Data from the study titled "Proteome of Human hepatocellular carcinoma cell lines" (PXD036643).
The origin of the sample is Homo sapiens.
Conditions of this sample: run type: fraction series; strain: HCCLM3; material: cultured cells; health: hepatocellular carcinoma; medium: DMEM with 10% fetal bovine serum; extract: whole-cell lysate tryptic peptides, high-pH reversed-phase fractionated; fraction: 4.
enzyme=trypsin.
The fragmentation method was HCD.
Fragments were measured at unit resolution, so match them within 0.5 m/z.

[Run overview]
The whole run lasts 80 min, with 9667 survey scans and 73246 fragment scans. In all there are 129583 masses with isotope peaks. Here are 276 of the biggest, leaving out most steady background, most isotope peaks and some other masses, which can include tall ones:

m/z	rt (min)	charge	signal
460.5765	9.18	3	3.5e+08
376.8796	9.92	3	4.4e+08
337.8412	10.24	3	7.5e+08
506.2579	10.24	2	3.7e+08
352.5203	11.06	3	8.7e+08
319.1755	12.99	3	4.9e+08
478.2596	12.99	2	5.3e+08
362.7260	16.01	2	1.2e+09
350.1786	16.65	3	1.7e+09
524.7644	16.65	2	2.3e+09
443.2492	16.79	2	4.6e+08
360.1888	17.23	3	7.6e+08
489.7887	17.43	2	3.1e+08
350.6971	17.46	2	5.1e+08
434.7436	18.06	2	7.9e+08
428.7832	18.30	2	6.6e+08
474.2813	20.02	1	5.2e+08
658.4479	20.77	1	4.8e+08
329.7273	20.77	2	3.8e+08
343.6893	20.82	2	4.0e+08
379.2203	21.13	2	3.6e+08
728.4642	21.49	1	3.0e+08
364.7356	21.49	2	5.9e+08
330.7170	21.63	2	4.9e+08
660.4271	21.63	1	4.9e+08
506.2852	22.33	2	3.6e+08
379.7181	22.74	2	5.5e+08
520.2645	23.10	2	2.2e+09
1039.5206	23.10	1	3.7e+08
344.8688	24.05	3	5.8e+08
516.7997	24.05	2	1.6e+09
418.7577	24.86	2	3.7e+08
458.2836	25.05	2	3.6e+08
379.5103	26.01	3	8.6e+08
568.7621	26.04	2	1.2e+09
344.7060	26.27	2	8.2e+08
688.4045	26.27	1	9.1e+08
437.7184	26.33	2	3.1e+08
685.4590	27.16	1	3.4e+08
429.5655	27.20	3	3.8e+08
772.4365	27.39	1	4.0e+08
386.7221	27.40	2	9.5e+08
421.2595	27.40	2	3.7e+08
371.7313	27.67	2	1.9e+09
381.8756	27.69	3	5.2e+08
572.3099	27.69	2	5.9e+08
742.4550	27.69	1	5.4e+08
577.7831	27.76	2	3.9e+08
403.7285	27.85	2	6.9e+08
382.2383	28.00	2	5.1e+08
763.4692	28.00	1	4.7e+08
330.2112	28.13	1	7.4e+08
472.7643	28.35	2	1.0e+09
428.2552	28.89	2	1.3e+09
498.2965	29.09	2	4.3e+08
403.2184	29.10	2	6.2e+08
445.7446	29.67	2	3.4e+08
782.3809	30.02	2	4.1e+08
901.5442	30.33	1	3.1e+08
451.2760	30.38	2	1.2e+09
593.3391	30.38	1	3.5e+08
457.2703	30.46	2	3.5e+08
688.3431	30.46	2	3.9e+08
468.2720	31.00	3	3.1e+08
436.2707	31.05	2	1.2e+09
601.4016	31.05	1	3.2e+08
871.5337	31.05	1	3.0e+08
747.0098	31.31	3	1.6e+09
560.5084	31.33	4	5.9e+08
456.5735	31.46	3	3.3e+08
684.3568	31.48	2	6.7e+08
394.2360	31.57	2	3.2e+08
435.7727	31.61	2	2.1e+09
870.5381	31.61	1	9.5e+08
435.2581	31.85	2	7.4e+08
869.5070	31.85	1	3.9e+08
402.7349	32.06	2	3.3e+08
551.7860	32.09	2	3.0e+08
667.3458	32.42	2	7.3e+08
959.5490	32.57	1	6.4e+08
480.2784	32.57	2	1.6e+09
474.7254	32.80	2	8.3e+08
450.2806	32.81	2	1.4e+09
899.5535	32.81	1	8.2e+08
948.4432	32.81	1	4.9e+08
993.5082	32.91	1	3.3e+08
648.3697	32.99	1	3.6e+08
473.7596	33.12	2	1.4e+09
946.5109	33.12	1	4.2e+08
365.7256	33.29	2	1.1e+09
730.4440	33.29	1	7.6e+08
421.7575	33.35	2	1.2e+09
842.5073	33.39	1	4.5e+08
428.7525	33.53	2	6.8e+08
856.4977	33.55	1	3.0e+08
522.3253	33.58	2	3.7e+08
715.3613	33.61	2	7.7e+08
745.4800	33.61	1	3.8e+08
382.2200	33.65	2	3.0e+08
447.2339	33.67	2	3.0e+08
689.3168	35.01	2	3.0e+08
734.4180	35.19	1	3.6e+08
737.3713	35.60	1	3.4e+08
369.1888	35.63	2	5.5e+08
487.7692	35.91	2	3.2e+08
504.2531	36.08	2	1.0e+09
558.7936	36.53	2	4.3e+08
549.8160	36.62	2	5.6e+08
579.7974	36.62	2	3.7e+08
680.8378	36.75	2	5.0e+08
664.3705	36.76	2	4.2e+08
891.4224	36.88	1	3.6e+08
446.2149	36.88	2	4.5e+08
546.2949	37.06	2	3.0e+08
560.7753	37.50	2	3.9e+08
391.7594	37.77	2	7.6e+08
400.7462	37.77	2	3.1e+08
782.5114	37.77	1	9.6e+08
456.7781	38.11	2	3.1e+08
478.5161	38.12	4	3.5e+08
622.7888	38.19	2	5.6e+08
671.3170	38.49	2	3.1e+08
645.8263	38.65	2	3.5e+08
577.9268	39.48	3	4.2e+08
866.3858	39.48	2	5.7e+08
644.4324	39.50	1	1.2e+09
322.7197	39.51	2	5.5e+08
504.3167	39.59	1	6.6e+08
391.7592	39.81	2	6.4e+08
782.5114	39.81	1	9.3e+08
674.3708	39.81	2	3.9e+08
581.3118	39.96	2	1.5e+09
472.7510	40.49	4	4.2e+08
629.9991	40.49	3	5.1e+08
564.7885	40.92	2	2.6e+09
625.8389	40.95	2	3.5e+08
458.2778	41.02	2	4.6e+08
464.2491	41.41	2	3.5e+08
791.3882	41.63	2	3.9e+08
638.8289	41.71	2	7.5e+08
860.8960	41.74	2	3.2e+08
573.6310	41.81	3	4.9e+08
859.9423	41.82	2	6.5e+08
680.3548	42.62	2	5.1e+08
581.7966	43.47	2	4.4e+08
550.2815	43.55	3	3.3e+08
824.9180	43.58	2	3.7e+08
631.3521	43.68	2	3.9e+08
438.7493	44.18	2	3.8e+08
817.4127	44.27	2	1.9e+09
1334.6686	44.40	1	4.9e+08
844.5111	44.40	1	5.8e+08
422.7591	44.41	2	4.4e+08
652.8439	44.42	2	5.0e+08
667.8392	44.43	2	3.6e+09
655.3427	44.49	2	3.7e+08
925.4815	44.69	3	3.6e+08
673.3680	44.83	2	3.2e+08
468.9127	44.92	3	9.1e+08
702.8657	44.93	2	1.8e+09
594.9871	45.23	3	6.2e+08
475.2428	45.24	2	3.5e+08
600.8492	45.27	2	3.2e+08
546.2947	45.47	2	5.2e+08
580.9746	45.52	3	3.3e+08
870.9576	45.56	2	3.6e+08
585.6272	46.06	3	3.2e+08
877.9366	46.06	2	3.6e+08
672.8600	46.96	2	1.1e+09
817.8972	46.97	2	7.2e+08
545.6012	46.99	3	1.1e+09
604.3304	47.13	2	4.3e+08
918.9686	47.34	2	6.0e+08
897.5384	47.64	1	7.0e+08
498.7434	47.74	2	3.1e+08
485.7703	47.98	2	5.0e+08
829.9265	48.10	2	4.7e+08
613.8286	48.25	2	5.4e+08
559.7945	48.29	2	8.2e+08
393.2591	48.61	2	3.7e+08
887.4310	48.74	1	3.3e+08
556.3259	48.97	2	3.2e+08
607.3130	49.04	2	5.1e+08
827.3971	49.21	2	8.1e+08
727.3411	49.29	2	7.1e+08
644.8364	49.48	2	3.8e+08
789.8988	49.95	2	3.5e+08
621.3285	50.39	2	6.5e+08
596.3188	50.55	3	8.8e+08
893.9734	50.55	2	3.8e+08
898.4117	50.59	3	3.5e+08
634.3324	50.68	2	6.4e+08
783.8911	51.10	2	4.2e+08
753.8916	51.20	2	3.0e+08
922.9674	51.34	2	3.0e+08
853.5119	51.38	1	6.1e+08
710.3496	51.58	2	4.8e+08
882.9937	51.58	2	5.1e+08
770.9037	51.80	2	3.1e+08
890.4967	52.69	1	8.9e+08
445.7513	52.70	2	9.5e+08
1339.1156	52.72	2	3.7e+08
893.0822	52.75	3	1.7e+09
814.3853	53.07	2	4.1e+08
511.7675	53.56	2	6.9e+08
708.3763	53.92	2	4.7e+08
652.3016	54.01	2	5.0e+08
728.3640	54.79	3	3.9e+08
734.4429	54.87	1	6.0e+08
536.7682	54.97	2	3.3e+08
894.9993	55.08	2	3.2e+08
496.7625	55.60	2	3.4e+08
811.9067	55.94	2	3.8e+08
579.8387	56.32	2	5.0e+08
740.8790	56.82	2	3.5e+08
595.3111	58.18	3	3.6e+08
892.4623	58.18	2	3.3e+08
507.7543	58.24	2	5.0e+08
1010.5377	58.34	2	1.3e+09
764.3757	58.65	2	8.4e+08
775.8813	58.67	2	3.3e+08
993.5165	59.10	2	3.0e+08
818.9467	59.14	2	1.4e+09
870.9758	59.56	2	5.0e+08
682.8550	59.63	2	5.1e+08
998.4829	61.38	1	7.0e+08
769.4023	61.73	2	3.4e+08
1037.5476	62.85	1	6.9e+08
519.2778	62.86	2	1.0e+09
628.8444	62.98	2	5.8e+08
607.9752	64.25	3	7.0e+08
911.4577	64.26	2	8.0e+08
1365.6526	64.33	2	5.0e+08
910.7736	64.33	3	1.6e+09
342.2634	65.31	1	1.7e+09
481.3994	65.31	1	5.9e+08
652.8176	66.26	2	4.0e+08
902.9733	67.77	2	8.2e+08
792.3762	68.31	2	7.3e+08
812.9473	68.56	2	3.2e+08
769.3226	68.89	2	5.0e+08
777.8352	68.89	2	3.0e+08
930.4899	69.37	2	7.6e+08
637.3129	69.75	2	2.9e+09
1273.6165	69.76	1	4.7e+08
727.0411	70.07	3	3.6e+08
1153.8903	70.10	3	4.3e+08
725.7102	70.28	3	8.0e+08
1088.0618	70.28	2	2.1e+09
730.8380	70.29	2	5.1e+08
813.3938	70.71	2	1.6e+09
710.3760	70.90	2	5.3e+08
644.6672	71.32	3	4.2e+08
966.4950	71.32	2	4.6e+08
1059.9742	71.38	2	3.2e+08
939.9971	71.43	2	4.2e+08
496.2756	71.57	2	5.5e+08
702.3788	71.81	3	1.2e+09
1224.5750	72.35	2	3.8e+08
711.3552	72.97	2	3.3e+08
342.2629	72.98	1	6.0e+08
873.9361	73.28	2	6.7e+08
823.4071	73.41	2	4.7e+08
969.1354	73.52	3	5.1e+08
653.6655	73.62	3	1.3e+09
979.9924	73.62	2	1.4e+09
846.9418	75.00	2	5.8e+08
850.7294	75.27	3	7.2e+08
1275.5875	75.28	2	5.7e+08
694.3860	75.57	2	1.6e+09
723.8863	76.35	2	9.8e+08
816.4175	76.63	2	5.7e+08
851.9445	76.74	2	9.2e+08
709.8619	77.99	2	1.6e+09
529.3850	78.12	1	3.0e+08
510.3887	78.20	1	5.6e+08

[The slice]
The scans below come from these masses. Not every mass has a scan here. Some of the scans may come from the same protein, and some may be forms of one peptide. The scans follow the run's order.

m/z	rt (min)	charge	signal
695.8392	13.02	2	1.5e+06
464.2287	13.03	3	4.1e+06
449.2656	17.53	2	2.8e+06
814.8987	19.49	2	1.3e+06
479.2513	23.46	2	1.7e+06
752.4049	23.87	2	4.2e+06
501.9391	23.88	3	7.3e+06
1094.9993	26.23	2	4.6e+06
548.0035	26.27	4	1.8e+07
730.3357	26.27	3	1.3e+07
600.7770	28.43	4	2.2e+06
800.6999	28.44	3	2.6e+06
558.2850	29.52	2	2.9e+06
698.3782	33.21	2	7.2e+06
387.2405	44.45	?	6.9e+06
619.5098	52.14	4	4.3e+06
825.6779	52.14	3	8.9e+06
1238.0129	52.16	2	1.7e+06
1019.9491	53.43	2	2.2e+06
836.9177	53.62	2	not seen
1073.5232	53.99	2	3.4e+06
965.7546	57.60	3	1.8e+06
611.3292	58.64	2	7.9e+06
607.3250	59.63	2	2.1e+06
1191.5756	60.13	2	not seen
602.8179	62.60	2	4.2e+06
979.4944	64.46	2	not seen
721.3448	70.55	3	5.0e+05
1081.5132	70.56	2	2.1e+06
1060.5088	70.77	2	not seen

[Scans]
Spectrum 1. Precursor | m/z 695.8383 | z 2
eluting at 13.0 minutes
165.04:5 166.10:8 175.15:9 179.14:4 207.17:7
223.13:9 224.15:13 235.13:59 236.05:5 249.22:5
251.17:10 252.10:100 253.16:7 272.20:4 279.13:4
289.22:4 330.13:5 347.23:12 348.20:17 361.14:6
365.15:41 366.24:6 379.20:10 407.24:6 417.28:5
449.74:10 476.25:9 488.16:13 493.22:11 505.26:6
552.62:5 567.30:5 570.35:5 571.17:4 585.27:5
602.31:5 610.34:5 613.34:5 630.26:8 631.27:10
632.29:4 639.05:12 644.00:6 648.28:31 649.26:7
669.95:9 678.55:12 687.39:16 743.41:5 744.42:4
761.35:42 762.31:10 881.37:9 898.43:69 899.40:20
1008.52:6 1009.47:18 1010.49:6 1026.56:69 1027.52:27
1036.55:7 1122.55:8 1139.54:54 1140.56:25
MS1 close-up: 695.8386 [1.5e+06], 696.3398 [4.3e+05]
Interpretation: NHLQHLC[Carbamidomethyl]AQNR
Reliability: high, 99%
Source protein: FYVE, RhoGEF and PH domain-containing protein 6 (FGD6, Q6ZV73)
Labelled peaks:
* 175.15 = y1
* 289.22 = y2
* 417.28 = y3
* 488.16 = y4
* 648.28 = y5
* 761.35 = y6
* 898.43 = y7
* 449.74 = y7(2+)
* 1026.56 = y8
* 1139.54 = y9
* 570.35 = y9(2+)
* 639.05 = y10(2+)
* 252.10 = b2
* 365.15 = b3
* 493.22 = b4
* 630.26 = b5
* 743.41 = b6
* 272.20 = y2-17
* 631.27 = y5-17
* 881.37 = y7-17
* 1008.52 = y8-18
* 1009.47 = y8-17
* 1122.55 = y9-17
* 235.13 = b2-17
* 347.23 = b3-18
* 348.20 = b3-17
* 476.25 = b4-17
* 613.34 = b5-17
* 224.15 = a2
* 602.31 = a5
* 366.24 = b3+i
* 632.29 = y5-17+i
* 649.26 = y5+i
* 762.31 = y6+i
* 899.40 = y7+i
* 1010.49 = y8-17+i
* 1027.52 = y8+i
* 1140.56 = y9+i

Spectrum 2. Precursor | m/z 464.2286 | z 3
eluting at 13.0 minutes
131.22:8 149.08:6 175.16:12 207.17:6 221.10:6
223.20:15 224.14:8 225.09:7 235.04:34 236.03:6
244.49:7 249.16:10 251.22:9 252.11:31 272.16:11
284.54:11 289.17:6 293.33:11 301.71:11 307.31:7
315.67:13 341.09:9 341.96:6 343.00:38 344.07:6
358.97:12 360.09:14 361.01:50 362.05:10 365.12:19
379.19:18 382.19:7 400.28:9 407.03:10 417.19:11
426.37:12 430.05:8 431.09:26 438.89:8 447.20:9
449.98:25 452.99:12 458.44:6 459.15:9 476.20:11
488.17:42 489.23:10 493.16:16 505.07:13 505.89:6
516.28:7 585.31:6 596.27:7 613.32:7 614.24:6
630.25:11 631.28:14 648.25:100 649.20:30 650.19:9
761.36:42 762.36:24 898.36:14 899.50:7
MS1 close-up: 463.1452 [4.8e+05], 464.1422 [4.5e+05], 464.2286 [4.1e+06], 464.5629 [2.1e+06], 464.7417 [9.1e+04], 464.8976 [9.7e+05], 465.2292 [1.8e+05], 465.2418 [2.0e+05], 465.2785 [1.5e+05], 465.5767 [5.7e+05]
Same neutral mass as scan 1, at another charge and at about the same time. Recurring here: scan 1's y1, y2, y3, y4, y5, y6, y7 and y7(2+).
Interpretation: NHLQHLC[Carbamidomethyl]AQNR
Reliability: high, 99%
Source protein: FYVE, RhoGEF and PH domain-containing protein 6 (FGD6, Q6ZV73)
Labelled peaks:
* 175.16 = y1
* 289.17 = y2
* 417.19 = y3
* 488.17 = y4
* 244.49 = y4(2+)
* 648.25 = y5
* 761.36 = y6
* 898.36 = y7
* 449.98 = y7(2+)
* 343.00 = y8(3+)
* 426.37 = y10(3+)
* 252.11 = b2
* 365.12 = b3
* 493.16 = b4
* 630.25 = b5
* 315.67 = b5(2+)
* 235.04 = b2-17
* 476.20 = b4-17
* 613.32 = b5-17
* 489.23 = y4+i
* 649.20 = y5+i
* 762.36 = y6+i
* 899.50 = y7+i

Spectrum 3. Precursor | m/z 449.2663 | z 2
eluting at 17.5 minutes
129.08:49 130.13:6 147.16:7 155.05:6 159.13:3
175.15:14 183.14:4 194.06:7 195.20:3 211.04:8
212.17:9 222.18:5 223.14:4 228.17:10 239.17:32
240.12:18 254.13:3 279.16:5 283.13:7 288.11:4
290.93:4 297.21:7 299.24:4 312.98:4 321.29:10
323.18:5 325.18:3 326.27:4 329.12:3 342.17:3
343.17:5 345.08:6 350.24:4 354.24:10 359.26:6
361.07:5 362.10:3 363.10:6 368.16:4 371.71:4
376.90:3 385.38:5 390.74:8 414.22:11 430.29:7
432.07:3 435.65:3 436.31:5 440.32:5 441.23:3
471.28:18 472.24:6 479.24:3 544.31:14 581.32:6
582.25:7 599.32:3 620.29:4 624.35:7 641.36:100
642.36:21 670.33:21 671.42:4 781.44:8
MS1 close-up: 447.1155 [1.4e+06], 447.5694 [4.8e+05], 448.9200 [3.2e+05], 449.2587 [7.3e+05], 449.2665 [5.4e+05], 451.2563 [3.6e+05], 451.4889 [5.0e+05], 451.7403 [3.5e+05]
Interpretation: QKPNAAIR
Reliability: high, 99%
Source protein: Putative protein FAM10A4 (ST13P4, Q8IZP2) (or a close relative)
Labelled peaks:
* 175.15 = y1
* 288.11 = y2
* 359.26 = y3
* 430.29 = y4
* 544.31 = y5
* 641.36 = y6
* 321.29 = y6(2+)
* 354.24 = b3
* 624.35 = y6-17
* 239.17 = b2-18
* 326.27 = a3
* 642.36 = y6+i

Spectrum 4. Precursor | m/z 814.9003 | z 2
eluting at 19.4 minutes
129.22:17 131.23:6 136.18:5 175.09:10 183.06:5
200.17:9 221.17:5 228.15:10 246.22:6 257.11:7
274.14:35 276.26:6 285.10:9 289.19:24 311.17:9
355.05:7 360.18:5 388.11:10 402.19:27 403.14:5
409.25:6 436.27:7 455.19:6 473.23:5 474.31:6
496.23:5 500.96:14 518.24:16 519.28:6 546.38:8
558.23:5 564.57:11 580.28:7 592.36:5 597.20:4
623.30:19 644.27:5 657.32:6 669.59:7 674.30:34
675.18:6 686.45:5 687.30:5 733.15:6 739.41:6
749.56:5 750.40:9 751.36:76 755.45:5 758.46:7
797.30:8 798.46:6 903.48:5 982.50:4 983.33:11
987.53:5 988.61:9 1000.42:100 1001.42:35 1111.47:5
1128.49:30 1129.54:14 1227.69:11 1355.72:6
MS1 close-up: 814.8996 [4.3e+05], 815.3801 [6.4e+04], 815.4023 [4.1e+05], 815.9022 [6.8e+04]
Interpretation: IC[Carbamidomethyl]QVKPNDQHFSR
Reliability: high, 99%
Source protein: Cation-independent mannose-6-phosphate receptor (IGF2R, P11717)
Labelled peaks:
* 175.09 = y1
* 409.25 = y3
* 546.38 = y4
* 674.30 = y5
* 903.48 = y7
* 1000.42 = y8
* 500.96 = y8(2+)
* 1128.49 = y9
* 564.57 = y9(2+)
* 1227.69 = y10
* 1355.72 = y11
* 758.46 = y12(2+)
* 274.14 = b2
* 402.19 = b3
* 657.32 = y5-17
* 982.50 = y8-18
* 983.33 = y8-17
* 1111.47 = y9-17
* 257.11 = b2-17
* 246.22 = a2
* 473.23 = a4
* 403.14 = b3+i
* 675.18 = y5+i
* 1001.42 = y8+i
* 1129.54 = y9+i

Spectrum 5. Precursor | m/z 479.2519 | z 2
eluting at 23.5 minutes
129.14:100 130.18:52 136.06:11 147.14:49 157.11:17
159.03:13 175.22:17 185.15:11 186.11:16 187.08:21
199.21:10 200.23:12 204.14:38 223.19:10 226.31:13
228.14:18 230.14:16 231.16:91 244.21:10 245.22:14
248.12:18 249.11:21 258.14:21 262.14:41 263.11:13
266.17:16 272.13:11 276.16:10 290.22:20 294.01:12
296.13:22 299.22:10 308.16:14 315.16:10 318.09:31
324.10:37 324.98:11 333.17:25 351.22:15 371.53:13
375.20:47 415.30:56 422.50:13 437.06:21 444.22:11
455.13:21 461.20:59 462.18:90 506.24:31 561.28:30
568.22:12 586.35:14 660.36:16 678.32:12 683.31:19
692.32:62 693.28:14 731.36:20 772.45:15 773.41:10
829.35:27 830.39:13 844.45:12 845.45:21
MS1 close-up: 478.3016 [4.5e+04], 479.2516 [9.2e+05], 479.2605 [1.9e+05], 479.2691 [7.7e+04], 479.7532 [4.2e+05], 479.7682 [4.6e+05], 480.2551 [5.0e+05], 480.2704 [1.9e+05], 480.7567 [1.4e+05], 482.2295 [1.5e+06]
Interpretation: KHWMLDK
Reliability: high, 99%
Source protein: Small ribosomal subunit protein eS4, X isoform (RPS4X, P62701) (or a close relative)
Labelled peaks:
* 147.14 = y1
* 262.14 = y2
* 375.20 = y3
* 506.24 = y4
* 692.32 = y5
* 829.35 = y6
* 415.30 = y6(2+)
* 266.17 = b2
* 129.14 = y1-18
* 248.12 = b2-18
* 249.11 = b2-17
* 678.32 = b5-18
* 159.03 = imm W
* 693.28 = y5+i
* 830.39 = y6+i

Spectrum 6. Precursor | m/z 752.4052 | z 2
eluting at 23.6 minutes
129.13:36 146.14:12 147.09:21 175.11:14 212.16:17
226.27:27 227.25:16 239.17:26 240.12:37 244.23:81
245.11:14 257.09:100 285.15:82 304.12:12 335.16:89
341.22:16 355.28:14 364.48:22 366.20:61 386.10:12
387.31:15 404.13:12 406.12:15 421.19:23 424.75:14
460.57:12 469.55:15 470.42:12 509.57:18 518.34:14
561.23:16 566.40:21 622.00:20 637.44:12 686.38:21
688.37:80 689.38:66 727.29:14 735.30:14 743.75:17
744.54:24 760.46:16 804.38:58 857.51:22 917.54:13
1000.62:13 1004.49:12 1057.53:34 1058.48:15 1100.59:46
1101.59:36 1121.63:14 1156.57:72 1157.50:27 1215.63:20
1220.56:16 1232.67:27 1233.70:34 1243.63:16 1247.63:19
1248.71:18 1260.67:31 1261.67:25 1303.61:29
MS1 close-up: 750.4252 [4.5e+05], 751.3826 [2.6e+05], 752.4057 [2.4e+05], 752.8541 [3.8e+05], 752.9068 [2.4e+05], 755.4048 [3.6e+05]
Interpretation: QQFPSRPPPPQPK
Reliability: high, 99%
Source protein: Disintegrin and metalloproteinase domain-containing protein 9 (ADAM9, Q13443)
Labelled peaks:
* 147.09 = y1
* 244.23 = y2
* 566.40 = y5
* 760.46 = y7
* 1100.59 = y10
* 1247.63 = y11
* 688.37 = y12(2+)
* 257.09 = b2
* 404.13 = b3
* 421.19 = b7(2+)
* 518.34 = b9(2+)
* 1260.67 = b11
* 129.13 = y1-18
* 355.28 = y3-17
* 239.17 = b2-18
* 240.12 = b2-17
* 386.10 = b3-18
* 387.31 = b3-17
* 727.29 = b6-17
* 1243.63 = b11-17
* 1232.67 = a11
* 1101.59 = y10+i
* 1248.71 = y11+i
* 1261.67 = b11+i

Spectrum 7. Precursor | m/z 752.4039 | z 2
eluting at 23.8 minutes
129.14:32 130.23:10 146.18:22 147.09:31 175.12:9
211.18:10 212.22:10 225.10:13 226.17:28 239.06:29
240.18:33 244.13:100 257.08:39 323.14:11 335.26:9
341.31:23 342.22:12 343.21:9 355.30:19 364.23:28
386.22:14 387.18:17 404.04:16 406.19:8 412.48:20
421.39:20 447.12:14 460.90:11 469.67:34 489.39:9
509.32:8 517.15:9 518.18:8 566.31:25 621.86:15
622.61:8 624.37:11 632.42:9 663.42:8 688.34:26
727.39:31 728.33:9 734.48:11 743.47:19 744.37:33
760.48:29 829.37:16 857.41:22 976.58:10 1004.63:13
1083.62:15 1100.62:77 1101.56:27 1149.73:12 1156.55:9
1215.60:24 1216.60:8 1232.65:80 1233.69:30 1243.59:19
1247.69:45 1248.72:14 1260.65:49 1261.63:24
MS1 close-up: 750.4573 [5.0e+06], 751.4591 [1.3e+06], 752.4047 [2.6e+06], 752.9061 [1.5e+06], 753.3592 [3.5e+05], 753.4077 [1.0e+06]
Same precursor as scan 6 and at about the same time. The peaks in common include scan 6's b11, y1, y2, y5, y7, y10, y11 and y12(2+).
Interpretation: QQFPSRPPPPQPK
Reliability: high, 99%
Source protein: Disintegrin and metalloproteinase domain-containing protein 9 (ADAM9, Q13443)
Labelled peaks:
* 147.09 = y1
* 244.13 = y2
* 566.31 = y5
* 663.42 = y6
* 760.48 = y7
* 1100.62 = y10
* 1247.69 = y11
* 624.37 = y11(2+)
* 688.34 = y12(2+)
* 257.08 = b2
* 404.04 = b3
* 744.37 = b6
* 421.39 = b7(2+)
* 469.67 = b8(2+)
* 1260.65 = b11
* 129.14 = y1-18
* 226.17 = y2-18
* 1083.62 = y10-17
* 239.06 = b2-18
* 240.18 = b2-17
* 386.22 = b3-18
* 387.18 = b3-17
* 727.39 = b6-17
* 1243.59 = b11-17
* 743.47 = precursor-18(2+)
* 728.33 = b6-17+i
* 1101.56 = y10+i
* 1248.72 = y11+i
* 1261.63 = b11+i

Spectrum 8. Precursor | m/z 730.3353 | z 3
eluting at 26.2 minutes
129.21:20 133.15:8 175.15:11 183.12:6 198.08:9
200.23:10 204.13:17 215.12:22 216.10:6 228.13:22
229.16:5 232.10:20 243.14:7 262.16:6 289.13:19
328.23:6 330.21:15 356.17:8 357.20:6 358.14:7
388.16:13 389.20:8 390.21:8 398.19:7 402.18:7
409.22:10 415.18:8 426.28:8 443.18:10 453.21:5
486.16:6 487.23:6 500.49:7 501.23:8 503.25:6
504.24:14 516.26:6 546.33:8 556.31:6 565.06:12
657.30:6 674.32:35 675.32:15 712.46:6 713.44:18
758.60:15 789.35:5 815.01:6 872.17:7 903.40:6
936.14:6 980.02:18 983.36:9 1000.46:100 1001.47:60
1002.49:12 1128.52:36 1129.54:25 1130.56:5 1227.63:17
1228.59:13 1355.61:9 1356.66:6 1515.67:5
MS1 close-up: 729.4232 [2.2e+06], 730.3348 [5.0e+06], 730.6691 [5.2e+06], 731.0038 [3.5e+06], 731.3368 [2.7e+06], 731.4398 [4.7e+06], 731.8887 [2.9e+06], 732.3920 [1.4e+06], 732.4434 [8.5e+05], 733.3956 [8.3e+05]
Relative to scan 4, this peptide measures about 560.20 Da heavier. The peaks in common include that scan's y3, y4, y7, y8, y9, y9(2+), y10 and y11.
Interpretation: AC[Carbamidomethyl]SGANIC[Carbamidomethyl]QVKPNDQHFSR
Reliability: high, 99%
Source protein: Cation-independent mannose-6-phosphate receptor (IGF2R, P11717)
Labelled peaks:
* 175.15 = y1
* 262.16 = y2
* 409.22 = y3
* 546.33 = y4
* 789.35 = y6
* 903.40 = y7
* 1000.46 = y8
* 1128.52 = y9
* 565.06 = y9(2+)
* 1227.63 = y10
* 1355.61 = y11
* 815.01 = y13(2+)
* 872.17 = y14(2+)
* 936.14 = y16(2+)
* 232.10 = b2
* 983.36 = y8-17
* 358.14 = b4-18
* 204.13 = a2
* 674.32 = y5 or b7
* 758.60 = y12(2+) or b14(2+)
* 1001.47 = y8+i
* 1129.54 = y9+i
* 1228.59 = y10+i
* 1356.66 = y11+i

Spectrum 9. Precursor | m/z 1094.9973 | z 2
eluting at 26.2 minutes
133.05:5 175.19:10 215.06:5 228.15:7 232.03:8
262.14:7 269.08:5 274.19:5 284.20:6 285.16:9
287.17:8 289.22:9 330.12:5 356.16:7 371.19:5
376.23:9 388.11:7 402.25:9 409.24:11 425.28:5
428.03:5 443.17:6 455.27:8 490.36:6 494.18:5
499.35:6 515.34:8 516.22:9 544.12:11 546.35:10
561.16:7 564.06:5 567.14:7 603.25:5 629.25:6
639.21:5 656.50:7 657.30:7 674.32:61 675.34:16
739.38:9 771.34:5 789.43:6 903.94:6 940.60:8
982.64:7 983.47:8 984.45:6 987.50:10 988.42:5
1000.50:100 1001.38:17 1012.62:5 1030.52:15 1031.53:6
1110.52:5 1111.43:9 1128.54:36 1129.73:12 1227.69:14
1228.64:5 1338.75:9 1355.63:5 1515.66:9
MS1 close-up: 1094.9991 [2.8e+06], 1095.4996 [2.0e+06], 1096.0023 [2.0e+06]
The same neutral mass as scan 8, in a different charge state and at about the same time. The peaks in common include that scan's y2, y3, y4, y6, y8, y9, y10 and y11.
Interpretation: AC[Carbamidomethyl]SGANIC[Carbamidomethyl]QVKPNDQHFSR
Reliability: high, 99%
Source protein: Cation-independent mannose-6-phosphate receptor (IGF2R, P11717)
Labelled peaks:
* 175.19 = y1
* 262.14 = y2
* 409.24 = y3
* 546.35 = y4
* 789.43 = y6
* 1000.50 = y8
* 1128.54 = y9
* 1227.69 = y10
* 1355.63 = y11
* 232.03 = b2
* 376.23 = b4
* 561.16 = b6
* 771.34 = y6-18
* 983.47 = y8-17
* 1110.52 = y9-18
* 1338.75 = y11-17
* 215.06 = b2-17
* 544.12 = b6-17
* 674.32 = y5 or b7
* 1515.66 = b14 or y12
* 984.45 = y8-17+i
* 1001.38 = y8+i
* 1129.73 = y9+i
* 1228.64 = y10+i

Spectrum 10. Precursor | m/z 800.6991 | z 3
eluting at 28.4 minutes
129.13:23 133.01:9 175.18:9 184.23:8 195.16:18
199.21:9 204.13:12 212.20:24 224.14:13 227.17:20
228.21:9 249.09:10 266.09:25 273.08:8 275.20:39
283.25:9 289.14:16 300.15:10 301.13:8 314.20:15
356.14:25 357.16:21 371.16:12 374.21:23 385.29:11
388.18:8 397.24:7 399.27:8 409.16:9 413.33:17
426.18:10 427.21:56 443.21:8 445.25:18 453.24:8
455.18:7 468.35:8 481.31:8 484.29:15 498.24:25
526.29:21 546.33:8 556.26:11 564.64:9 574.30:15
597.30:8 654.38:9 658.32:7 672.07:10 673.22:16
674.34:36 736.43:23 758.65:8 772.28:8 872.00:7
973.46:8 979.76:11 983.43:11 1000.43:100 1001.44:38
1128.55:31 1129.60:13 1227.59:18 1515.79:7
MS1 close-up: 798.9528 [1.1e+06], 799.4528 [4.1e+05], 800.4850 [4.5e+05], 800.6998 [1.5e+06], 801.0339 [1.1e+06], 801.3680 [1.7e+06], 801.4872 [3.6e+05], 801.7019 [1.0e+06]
Against scan 8, the neutral mass is about 211.09 Da heavier. Recurring here: that scan's y1, y3, y4, y8, y9, y10 and y14(2+). Shifted by that mass: scan 8's b2 to 443.21 (b4 here).
Interpretation: NPAC[Carbamidomethyl]SGANIC[Carbamidomethyl]QVKPNDQHFSR
Reliability: high, 99%
Source protein: Cation-independent mannose-6-phosphate receptor (IGF2R, P11717)
Labelled peaks:
* 175.18 = y1
* 409.16 = y3
* 546.33 = y4
* 674.34 = y5
* 1000.43 = y8
* 1128.55 = y9
* 1227.59 = y10
* 1515.79 = y12
* 758.65 = y12(2+)
* 872.00 = y14(2+)
* 979.76 = y17(2+)
* 212.20 = b2
* 283.25 = b3
* 443.21 = b4
* 658.32 = b7
* 772.28 = b8
* 983.43 = y8-17
* 195.16 = b2-17
* 266.09 = b3-17
* 426.18 = b4-17
* 184.23 = a2
* 1001.44 = y8+i
* 1129.60 = y9+i

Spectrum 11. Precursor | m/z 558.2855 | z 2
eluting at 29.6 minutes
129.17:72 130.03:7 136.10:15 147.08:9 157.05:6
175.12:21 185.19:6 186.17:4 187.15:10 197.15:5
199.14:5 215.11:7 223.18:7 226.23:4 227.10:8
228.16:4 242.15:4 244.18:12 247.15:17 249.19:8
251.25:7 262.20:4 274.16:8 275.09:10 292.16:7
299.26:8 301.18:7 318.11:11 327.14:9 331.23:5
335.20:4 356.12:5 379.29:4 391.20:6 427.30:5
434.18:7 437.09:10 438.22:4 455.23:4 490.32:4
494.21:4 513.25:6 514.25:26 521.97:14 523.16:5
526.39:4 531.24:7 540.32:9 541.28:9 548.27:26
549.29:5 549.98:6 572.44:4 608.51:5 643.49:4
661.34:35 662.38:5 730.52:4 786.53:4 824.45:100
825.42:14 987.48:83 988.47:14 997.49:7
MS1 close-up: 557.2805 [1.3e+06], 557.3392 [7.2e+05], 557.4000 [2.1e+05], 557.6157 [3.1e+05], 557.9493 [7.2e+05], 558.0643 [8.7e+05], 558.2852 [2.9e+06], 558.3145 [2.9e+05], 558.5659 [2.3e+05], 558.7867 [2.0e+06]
Interpretation: KYYINVC[Carbamidomethyl]R
Reliability: high, 99%
Source protein: Cation-independent mannose-6-phosphate receptor (IGF2R, P11717)
Labelled peaks:
* 175.12 = y1
* 335.20 = y2
* 434.18 = y3
* 548.27 = y4
* 661.34 = y5
* 331.23 = y5(2+)
* 824.45 = y6
* 987.48 = y7
* 494.21 = y7(2+)
* 292.16 = b2
* 455.23 = b3
* 157.05 = y1-18
* 318.11 = y2-17
* 531.24 = y4-17
* 274.16 = b2-18
* 437.09 = b3-18
* 427.30 = a3
* 540.32 = a4
* 275.09 = b2-17 or y4(2+)
* 136.10 = imm Y
* 662.38 = y5+i
* 825.42 = y6+i
* 988.47 = y7+i

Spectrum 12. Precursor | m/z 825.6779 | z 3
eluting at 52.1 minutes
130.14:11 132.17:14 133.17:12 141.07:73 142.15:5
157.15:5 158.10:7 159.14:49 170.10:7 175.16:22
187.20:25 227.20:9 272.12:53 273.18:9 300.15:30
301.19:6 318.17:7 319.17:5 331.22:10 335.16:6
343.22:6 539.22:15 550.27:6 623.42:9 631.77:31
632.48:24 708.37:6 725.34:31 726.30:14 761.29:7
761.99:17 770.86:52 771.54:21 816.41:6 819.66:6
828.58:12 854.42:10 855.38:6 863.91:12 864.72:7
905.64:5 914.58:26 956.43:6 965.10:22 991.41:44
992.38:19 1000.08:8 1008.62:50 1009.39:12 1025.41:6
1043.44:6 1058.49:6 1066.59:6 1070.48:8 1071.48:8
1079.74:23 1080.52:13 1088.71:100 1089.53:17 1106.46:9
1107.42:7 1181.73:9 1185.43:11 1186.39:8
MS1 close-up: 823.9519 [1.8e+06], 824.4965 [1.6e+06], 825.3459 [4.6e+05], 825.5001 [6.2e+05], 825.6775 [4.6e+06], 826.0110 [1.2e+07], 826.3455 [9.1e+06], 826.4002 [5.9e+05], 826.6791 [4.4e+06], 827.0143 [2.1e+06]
Interpretation: LWC[Carbamidomethyl]STTADYDRDHEWGFC[Carbamidomethyl]R
Reliability: high, 99%
Source protein: Cation-independent mannose-6-phosphate receptor (IGF2R, P11717)
Labelled peaks:
* 175.16 = y1
* 335.16 = y2
* 539.22 = y4
* 725.34 = y5
* 854.42 = y6
* 991.41 = y7
* 1106.46 = y8
* 631.77 = y9(2+)
* 770.86 = y11(2+)
* 828.58 = y12(2+)
* 863.91 = y13(2+)
* 914.58 = y14(2+)
* 965.10 = y15(2+)
* 1008.62 = y16(2+)
* 1088.71 = y17(2+)
* 1181.73 = y18(2+)
* 300.15 = b2
* 157.15 = y1-18
* 158.10 = y1-17
* 318.17 = y2-17
* 272.12 = a2
* 159.14 = imm W
* 726.30 = y5+i
* 855.38 = y6+i
* 992.38 = y7+i
* 1107.42 = y8+i

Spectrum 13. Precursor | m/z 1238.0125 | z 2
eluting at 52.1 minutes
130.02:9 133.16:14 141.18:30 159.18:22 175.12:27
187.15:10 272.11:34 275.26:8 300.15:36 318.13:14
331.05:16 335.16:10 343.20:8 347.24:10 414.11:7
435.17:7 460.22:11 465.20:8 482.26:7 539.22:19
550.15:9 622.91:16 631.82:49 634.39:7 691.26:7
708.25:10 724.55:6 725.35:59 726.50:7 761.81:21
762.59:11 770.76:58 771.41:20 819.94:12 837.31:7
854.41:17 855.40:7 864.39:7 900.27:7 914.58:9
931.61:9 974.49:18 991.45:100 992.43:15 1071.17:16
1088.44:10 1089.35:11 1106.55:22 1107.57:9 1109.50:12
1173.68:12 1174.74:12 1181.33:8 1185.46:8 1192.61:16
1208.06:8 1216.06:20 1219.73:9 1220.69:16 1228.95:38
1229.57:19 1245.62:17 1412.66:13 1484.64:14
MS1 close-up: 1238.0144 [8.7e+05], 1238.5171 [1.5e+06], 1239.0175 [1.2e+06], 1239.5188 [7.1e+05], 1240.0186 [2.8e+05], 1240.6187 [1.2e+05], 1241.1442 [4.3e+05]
The same neutral mass as scan 12, at another charge and at about the same time. Shared peaks include scan 12's y4, y5, y6, y7, y8, y9(2+), y11(2+) and y14(2+).
Interpretation: LWC[Carbamidomethyl]STTADYDRDHEWGFC[Carbamidomethyl]R
Reliability: high, 99%
Source protein: Cation-independent mannose-6-phosphate receptor (IGF2R, P11717)
Labelled peaks:
* 175.12 = y1
* 335.16 = y2
* 482.26 = y3
* 539.22 = y4
* 725.35 = y5
* 854.41 = y6
* 991.45 = y7
* 1106.55 = y8
* 631.82 = y9(2+)
* 770.76 = y11(2+)
* 914.58 = y14(2+)
* 300.15 = b2
* 460.22 = b3
* 1484.64 = b12
* 1071.17 = b17(2+)
* 318.13 = y2-17
* 465.20 = y3-17
* 708.25 = y5-17
* 837.31 = y6-17
* 974.49 = y7-17
* 1089.35 = y8-17
* 1245.62 = y9-17
* 622.91 = y9-18(2+)
* 761.81 = y11-18(2+)
* 272.11 = a2
* 1185.46 = a10
* 1088.44 = y8-18 or y17(2+)
* 1228.95 = precursor-18(2+)
* 159.18 = imm W
* 726.50 = y5+i
* 855.40 = y6+i
* 992.43 = y7+i
* 1107.57 = y8+i

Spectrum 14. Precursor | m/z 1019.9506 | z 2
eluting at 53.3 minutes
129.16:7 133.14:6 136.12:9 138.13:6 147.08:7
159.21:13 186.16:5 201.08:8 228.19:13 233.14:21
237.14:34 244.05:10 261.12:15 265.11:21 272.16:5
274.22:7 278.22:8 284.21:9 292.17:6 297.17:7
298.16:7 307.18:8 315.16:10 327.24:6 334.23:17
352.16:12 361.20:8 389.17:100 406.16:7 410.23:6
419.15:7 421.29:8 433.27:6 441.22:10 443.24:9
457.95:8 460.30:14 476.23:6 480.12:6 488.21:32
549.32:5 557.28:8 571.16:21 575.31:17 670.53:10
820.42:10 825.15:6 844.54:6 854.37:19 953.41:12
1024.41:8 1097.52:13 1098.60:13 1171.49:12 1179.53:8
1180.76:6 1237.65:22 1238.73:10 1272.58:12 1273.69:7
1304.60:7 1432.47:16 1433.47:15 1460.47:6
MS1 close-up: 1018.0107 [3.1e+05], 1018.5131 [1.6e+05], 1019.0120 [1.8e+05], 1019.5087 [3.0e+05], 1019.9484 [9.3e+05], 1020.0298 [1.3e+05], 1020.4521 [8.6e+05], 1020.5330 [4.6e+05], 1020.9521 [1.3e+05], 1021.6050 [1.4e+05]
Interpretation: TYSVGVC[Carbamidomethyl]TFAVGPEQGGC[Carbamidomethyl]K plus a sodium ion in place of a proton (+21.982 Da), site not determined
Reliability: fairly high, 90%
Source protein: Cation-independent mannose-6-phosphate receptor (IGF2R, P11717)
Labelled peaks:
* 147.08 = y1
* 307.18 = y2
* 421.29 = y4
* 549.32 = y5
* 854.37 = y8
* 953.41 = y9
* 1024.41 = y10
* 1171.49 = y11
* 1272.58 = y12
* 1432.47 = y13
* 844.54 = y16(2+)
* 265.11 = b2
* 352.16 = b3
* 129.16 = y1-18
* 334.23 = b3-18
* 433.27 = b4-18
* 237.14 = a2
* 480.12 = a5
* 136.12 = imm Y
* 1273.69 = y12+i
* 1433.47 = y13+i

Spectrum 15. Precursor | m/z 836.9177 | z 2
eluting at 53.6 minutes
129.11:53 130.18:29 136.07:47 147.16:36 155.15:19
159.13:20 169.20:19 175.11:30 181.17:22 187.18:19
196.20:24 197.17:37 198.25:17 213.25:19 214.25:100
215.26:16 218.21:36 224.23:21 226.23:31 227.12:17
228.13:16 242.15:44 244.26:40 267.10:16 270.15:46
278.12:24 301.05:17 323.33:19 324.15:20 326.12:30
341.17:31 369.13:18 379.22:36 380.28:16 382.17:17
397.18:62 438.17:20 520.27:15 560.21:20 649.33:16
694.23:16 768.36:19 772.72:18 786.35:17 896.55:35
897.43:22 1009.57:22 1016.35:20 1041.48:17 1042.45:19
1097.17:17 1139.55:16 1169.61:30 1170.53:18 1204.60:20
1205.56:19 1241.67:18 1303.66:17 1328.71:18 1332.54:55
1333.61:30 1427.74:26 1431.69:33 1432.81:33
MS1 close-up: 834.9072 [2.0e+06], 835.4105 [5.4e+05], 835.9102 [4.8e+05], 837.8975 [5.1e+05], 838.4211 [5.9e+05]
Interpretation: no reliable match

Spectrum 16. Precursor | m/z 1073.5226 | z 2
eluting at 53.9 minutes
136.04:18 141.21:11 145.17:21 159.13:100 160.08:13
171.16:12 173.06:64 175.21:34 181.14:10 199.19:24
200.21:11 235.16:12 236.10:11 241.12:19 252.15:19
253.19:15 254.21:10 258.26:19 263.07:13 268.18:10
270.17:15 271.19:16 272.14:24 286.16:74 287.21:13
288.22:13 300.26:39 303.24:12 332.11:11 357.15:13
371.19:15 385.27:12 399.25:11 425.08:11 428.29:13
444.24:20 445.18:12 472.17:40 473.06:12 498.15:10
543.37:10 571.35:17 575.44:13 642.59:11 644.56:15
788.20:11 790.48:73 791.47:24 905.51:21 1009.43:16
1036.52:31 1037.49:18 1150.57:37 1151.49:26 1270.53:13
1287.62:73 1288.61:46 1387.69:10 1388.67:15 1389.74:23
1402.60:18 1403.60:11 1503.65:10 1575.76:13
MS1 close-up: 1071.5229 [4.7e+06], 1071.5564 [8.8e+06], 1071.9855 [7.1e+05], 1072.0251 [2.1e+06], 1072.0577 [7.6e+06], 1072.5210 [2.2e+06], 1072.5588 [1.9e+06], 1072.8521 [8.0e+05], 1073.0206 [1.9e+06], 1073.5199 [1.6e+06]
Interpretation: TALWVATDHNMDNTSTVLR picked at isotope +1
Reliability: high, 99%
Source protein: Procollagen galactosyltransferase 1 (COLGALT1, Q8NBJ5)
Labelled peaks:
* 175.21 = y1
* 288.22 = y2
* 575.44 = y5
* 790.48 = y7
* 905.51 = y8
* 1036.52 = y9
* 1150.57 = y10
* 1287.62 = y11
* 644.56 = y11(2+)
* 1402.60 = y12
* 1503.65 = y13
* 173.06 = b2
* 286.16 = b3
* 472.17 = b4
* 571.35 = b5
* 270.17 = y2-18
* 271.19 = y2-17
* 268.18 = b3-18
* 145.17 = a2
* 258.26 = a3
* 444.24 = a4
* 543.37 = a5
* 159.13 = imm W
* 473.06 = b4+i
* 791.47 = y7+i
* 1037.49 = y9+i
* 1151.49 = y10+i
* 1288.61 = y11+i
* 1403.60 = y12+i

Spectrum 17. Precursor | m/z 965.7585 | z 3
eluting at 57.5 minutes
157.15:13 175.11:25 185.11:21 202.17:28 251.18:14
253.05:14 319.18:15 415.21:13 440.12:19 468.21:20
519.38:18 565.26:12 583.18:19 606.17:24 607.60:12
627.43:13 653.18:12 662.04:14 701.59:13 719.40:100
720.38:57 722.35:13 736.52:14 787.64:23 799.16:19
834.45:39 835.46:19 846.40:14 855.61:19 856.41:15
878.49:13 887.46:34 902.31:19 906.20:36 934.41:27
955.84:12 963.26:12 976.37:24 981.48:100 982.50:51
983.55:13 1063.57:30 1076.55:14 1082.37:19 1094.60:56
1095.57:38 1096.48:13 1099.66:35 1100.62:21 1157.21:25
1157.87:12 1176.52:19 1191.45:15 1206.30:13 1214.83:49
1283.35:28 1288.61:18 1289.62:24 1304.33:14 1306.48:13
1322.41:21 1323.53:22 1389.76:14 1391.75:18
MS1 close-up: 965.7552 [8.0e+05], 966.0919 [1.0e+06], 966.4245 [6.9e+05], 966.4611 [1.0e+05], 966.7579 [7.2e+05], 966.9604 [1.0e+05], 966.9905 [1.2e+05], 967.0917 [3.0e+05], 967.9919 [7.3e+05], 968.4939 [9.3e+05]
Interpretation: unknown

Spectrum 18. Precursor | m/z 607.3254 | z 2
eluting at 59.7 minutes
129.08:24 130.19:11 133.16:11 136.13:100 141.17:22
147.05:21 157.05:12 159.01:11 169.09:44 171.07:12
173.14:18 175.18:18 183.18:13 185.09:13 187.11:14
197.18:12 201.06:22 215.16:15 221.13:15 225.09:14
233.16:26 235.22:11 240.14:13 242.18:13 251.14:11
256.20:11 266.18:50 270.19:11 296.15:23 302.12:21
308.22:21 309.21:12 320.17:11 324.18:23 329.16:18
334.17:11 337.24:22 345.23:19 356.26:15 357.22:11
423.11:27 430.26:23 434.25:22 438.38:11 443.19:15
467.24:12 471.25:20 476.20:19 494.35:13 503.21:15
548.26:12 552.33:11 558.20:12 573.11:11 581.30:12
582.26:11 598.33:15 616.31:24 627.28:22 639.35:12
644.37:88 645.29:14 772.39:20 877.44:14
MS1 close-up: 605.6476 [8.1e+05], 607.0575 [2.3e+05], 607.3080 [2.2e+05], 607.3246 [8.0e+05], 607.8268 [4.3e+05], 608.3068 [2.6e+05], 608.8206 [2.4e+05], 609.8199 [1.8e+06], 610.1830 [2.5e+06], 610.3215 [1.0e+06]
Interpretation: PAPAPPLYSSLT
Reliability: high, 99%
Source protein: Disintegrin and metalloproteinase domain-containing protein 9 (ADAM9, Q13443)
Labelled peaks:
* 233.16 = y2
* 320.17 = y3
* 877.44 = y8
* 169.09 = b2
* 266.18 = b3
* 337.24 = b4
* 434.25 = b5
* 644.37 = b7
* 215.16 = y2-18
* 141.17 = a2
* 598.33 = precursor-18(2+)
* 136.13 = imm Y
* 645.29 = b7+i

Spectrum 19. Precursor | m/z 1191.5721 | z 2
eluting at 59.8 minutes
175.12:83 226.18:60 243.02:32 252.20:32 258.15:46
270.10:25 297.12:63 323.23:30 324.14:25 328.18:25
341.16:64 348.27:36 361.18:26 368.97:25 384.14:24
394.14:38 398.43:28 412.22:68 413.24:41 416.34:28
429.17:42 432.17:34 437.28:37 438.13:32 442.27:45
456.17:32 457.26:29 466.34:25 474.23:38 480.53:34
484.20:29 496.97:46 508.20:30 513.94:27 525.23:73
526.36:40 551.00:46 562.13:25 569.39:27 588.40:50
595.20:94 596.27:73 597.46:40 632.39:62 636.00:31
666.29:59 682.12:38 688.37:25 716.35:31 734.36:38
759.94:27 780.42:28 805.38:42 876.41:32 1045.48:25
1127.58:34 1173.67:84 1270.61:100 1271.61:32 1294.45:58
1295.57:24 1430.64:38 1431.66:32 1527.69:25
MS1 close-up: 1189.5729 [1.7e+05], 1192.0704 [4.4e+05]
Interpretation: SLAPQAGTEPC[Carbamidomethyl]PPEAAAC[Carbamidomethyl]LLGGSK
Reliability: fairly high, 90%
Source protein: Cation-independent mannose-6-phosphate receptor (IGF2R, P11717)
Labelled peaks:
* 348.27 = y4
* 734.36 = y7
* 805.38 = y8
* 876.41 = y9
* 1173.67 = y12
* 1270.61 = y13
* 636.00 = y13(2+)
* 1430.64 = y14
* 1527.69 = y15
* 341.16 = a4
* 1271.61 = y13+i
* 1431.66 = y14+i

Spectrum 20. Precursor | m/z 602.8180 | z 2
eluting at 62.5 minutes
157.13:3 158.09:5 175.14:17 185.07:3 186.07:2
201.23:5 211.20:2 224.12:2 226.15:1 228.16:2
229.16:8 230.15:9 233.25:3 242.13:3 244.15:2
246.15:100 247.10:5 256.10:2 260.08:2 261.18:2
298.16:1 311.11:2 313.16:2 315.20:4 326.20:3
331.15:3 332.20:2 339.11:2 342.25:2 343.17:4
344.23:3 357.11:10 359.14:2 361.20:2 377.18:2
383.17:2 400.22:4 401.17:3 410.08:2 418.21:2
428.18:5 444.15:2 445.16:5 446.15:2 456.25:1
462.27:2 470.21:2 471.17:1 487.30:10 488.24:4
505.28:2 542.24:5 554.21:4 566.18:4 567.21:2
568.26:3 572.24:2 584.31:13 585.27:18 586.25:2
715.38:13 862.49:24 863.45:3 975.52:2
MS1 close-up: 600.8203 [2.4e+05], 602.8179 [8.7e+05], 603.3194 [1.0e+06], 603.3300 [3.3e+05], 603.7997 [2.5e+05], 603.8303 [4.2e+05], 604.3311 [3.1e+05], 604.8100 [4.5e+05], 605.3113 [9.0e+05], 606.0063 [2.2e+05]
Interpretation: GGDIFLDQLAR
Reliability: fairly high, 90%
Labelled peaks:
* 175.14 = y1
* 246.15 = y2
* 487.30 = y4
* 715.38 = y6
* 862.49 = y7
* 230.15 = b3
* 343.17 = b4
* 157.13 = y1-18
* 158.09 = y1-17
* 229.16 = y2-17
* 470.21 = y4-17
* 584.31 = y5-18
* 315.20 = a4
* 585.27 = b6-18 or y5-17
* 488.24 = y4+i
* 863.45 = y7+i

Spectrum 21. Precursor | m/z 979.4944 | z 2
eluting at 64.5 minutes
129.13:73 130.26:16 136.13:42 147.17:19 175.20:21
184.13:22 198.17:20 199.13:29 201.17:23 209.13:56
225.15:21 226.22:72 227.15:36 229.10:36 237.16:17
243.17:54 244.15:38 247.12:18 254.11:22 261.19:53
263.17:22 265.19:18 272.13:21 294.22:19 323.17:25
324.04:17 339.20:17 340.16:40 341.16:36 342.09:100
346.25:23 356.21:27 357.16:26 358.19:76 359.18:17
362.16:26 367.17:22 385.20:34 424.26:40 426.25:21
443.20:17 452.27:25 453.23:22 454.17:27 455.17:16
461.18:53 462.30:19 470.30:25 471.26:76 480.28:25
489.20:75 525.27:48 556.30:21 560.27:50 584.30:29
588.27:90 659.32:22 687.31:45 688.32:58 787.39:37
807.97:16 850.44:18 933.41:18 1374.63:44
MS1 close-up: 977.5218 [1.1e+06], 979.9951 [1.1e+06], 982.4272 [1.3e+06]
Interpretation: NKDLLPEDFVVYTYNK
Reliability: high, 99%
Source protein: Disintegrin and metalloproteinase domain-containing protein 9 (ADAM9, Q13443)
Labelled peaks:
* 147.17 = y1
* 261.19 = y2
* 424.26 = y3
* 525.27 = y4
* 688.32 = y5
* 787.39 = y6
* 1374.63 = y11
* 243.17 = b2
* 358.19 = b3
* 471.26 = b4
* 584.30 = b5
* 129.13 = y1-18
* 225.15 = b2-18
* 226.22 = b2-17
* 340.16 = b3-18
* 454.17 = b4-17
* 443.20 = a4
* 556.30 = a5
* 136.13 = imm Y
* 359.18 = b3+i

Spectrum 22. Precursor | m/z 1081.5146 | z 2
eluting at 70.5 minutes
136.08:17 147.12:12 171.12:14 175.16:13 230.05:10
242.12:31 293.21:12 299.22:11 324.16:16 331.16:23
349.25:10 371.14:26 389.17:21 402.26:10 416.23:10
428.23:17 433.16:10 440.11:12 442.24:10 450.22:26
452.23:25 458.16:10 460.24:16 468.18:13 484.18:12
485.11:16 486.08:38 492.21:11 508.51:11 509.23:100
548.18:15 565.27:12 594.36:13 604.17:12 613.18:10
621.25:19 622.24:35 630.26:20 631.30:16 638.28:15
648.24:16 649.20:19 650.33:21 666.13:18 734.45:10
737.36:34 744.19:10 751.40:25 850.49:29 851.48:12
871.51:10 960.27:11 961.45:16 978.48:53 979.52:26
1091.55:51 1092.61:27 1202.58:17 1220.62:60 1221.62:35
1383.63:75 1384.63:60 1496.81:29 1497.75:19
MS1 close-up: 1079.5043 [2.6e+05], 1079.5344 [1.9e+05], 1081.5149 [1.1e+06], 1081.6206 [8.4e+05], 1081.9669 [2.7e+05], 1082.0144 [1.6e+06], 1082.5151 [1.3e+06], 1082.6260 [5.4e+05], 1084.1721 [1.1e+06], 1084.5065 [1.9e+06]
Interpretation: TN[Deamidated]GDNYLYEIQLSSITSSR
Reliability: fairly high, 95%
Source protein: Cation-independent mannose-6-phosphate receptor (IGF2R, P11717)
Labelled peaks:
* 175.16 = y1
* 349.25 = y3
* 450.22 = y4
* 650.33 = y6
* 737.36 = y7
* 850.49 = y8
* 978.48 = y9
* 1091.55 = y10
* 1220.62 = y11
* 1383.63 = y12
* 1496.81 = y13
* 389.17 = b4
* 666.13 = b6
* 331.16 = y3-18
* 433.16 = y4-17
* 961.45 = y9-17
* 1202.58 = y11-18
* 371.14 = b4-18
* 485.11 = b5-18
* 486.08 = b5-17
* 648.24 = b6-18
* 649.20 = b6-17
* 638.28 = a6
* 751.40 = a7
* 136.08 = imm Y
* 851.48 = y8+i
* 979.52 = y9+i
* 1092.61 = y10+i
* 1221.62 = y11+i
* 1384.63 = y12+i
* 1497.75 = y13+i

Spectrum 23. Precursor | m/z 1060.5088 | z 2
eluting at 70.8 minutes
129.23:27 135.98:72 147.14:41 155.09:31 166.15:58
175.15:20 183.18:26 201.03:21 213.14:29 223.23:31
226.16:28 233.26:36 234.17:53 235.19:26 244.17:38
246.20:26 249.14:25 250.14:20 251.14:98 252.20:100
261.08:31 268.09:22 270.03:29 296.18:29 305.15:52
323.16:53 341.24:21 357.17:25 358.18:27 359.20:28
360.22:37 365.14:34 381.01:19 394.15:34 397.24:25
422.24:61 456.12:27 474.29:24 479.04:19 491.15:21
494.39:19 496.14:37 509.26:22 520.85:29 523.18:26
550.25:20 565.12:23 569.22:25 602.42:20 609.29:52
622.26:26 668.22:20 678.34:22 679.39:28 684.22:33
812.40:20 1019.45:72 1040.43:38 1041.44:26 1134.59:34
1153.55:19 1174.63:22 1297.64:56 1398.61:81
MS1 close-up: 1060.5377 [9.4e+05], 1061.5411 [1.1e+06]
Interpretation: IHNEDITYDELVLMMQR
Reliability: high, 99%
Source protein: Protein TFG (TFG, Q92734)
Labelled peaks:
* 175.15 = y1
* 565.12 = y4
* 678.34 = y5
* 1019.45 = y8
* 1134.59 = y9
* 1297.64 = y10
* 1398.61 = y11
* 251.14 = b2
* 365.14 = b3
* 609.29 = b5
* 223.23 = a2
* 135.98 = imm Y

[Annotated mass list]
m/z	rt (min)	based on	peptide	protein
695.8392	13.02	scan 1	NHLQHLC[Carbamidomethyl]AQNR	FGD6
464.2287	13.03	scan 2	NHLQHLC[Carbamidomethyl]AQNR	FGD6
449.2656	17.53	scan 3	QKPNAAIR	ST13P4 (or a close relative)
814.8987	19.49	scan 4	IC[Carbamidomethyl]QVKPNDQHFSR	IGF2R
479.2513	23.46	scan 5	KHWMLDK	RPS4X (or a close relative)
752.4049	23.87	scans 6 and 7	QQFPSRPPPPQPK	ADAM9
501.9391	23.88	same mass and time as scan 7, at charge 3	QQFPSRPPPPQPK	ADAM9
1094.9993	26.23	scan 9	AC[Carbamidomethyl]SGANIC[Carbamidomethyl]QVKPNDQHFSR	IGF2R
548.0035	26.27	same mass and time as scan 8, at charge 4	AC[Carbamidomethyl]SGANIC[Carbamidomethyl]QVKPNDQHFSR	IGF2R
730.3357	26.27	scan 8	AC[Carbamidomethyl]SGANIC[Carbamidomethyl]QVKPNDQHFSR	IGF2R
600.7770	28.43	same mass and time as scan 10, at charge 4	NPAC[Carbamidomethyl]SGANIC[Carbamidomethyl]QVKPNDQHFSR	IGF2R
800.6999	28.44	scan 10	NPAC[Carbamidomethyl]SGANIC[Carbamidomethyl]QVKPNDQHFSR	IGF2R
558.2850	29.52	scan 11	KYYINVC[Carbamidomethyl]R	IGF2R
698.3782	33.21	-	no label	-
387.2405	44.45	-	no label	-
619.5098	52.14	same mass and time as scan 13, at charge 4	LWC[Carbamidomethyl]STTADYDRDHEWGFC[Carbamidomethyl]R	IGF2R
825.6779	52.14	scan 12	LWC[Carbamidomethyl]STTADYDRDHEWGFC[Carbamidomethyl]R	IGF2R
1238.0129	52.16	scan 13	LWC[Carbamidomethyl]STTADYDRDHEWGFC[Carbamidomethyl]R	IGF2R
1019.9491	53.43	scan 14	TYSVGVC[Carbamidomethyl]TFAVGPEQGGC[Carbamidomethyl]K, carrying a sodium ion in place of a proton (+21.982 Da) at an undetermined site	IGF2R
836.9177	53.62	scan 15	no label	-
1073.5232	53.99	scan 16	TALWVATDHNMDNTSTVLR picked at isotope +1	COLGALT1
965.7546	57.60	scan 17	no label	-
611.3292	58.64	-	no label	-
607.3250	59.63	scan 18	PAPAPPLYSSLT	ADAM9
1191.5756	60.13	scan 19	SLAPQAGTEPC[Carbamidomethyl]PPEAAAC[Carbamidomethyl]LLGGSK	IGF2R
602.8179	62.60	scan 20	GGDIFLDQLAR	-
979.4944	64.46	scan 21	NKDLLPEDFVVYTYNK	ADAM9
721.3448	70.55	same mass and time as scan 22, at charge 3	TN[Deamidated]GDNYLYEIQLSSITSSR	IGF2R
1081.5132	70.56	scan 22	TN[Deamidated]GDNYLYEIQLSSITSSR	IGF2R
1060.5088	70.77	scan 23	IHNEDITYDELVLMMQR	TFG

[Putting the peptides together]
- Scans 4, 8, 9, 10, 11, 12, 13, 14, 19 and 22: 8 peptides of Cation-independent mannose-6-phosphate receptor (IGF2R, P11717). These scans cover residues 808-815, 1410-1433, 1833-1851, 1925-1943 and 2166-2205 of its 2491 residues.
- Scans 6, 7, 18 and 21: 3 peptides of Disintegrin and metalloproteinase domain-containing protein 9 (ADAM9, Q13443). These scans cover residues 84-99, 784-796 and 808-819 of its 819 residues.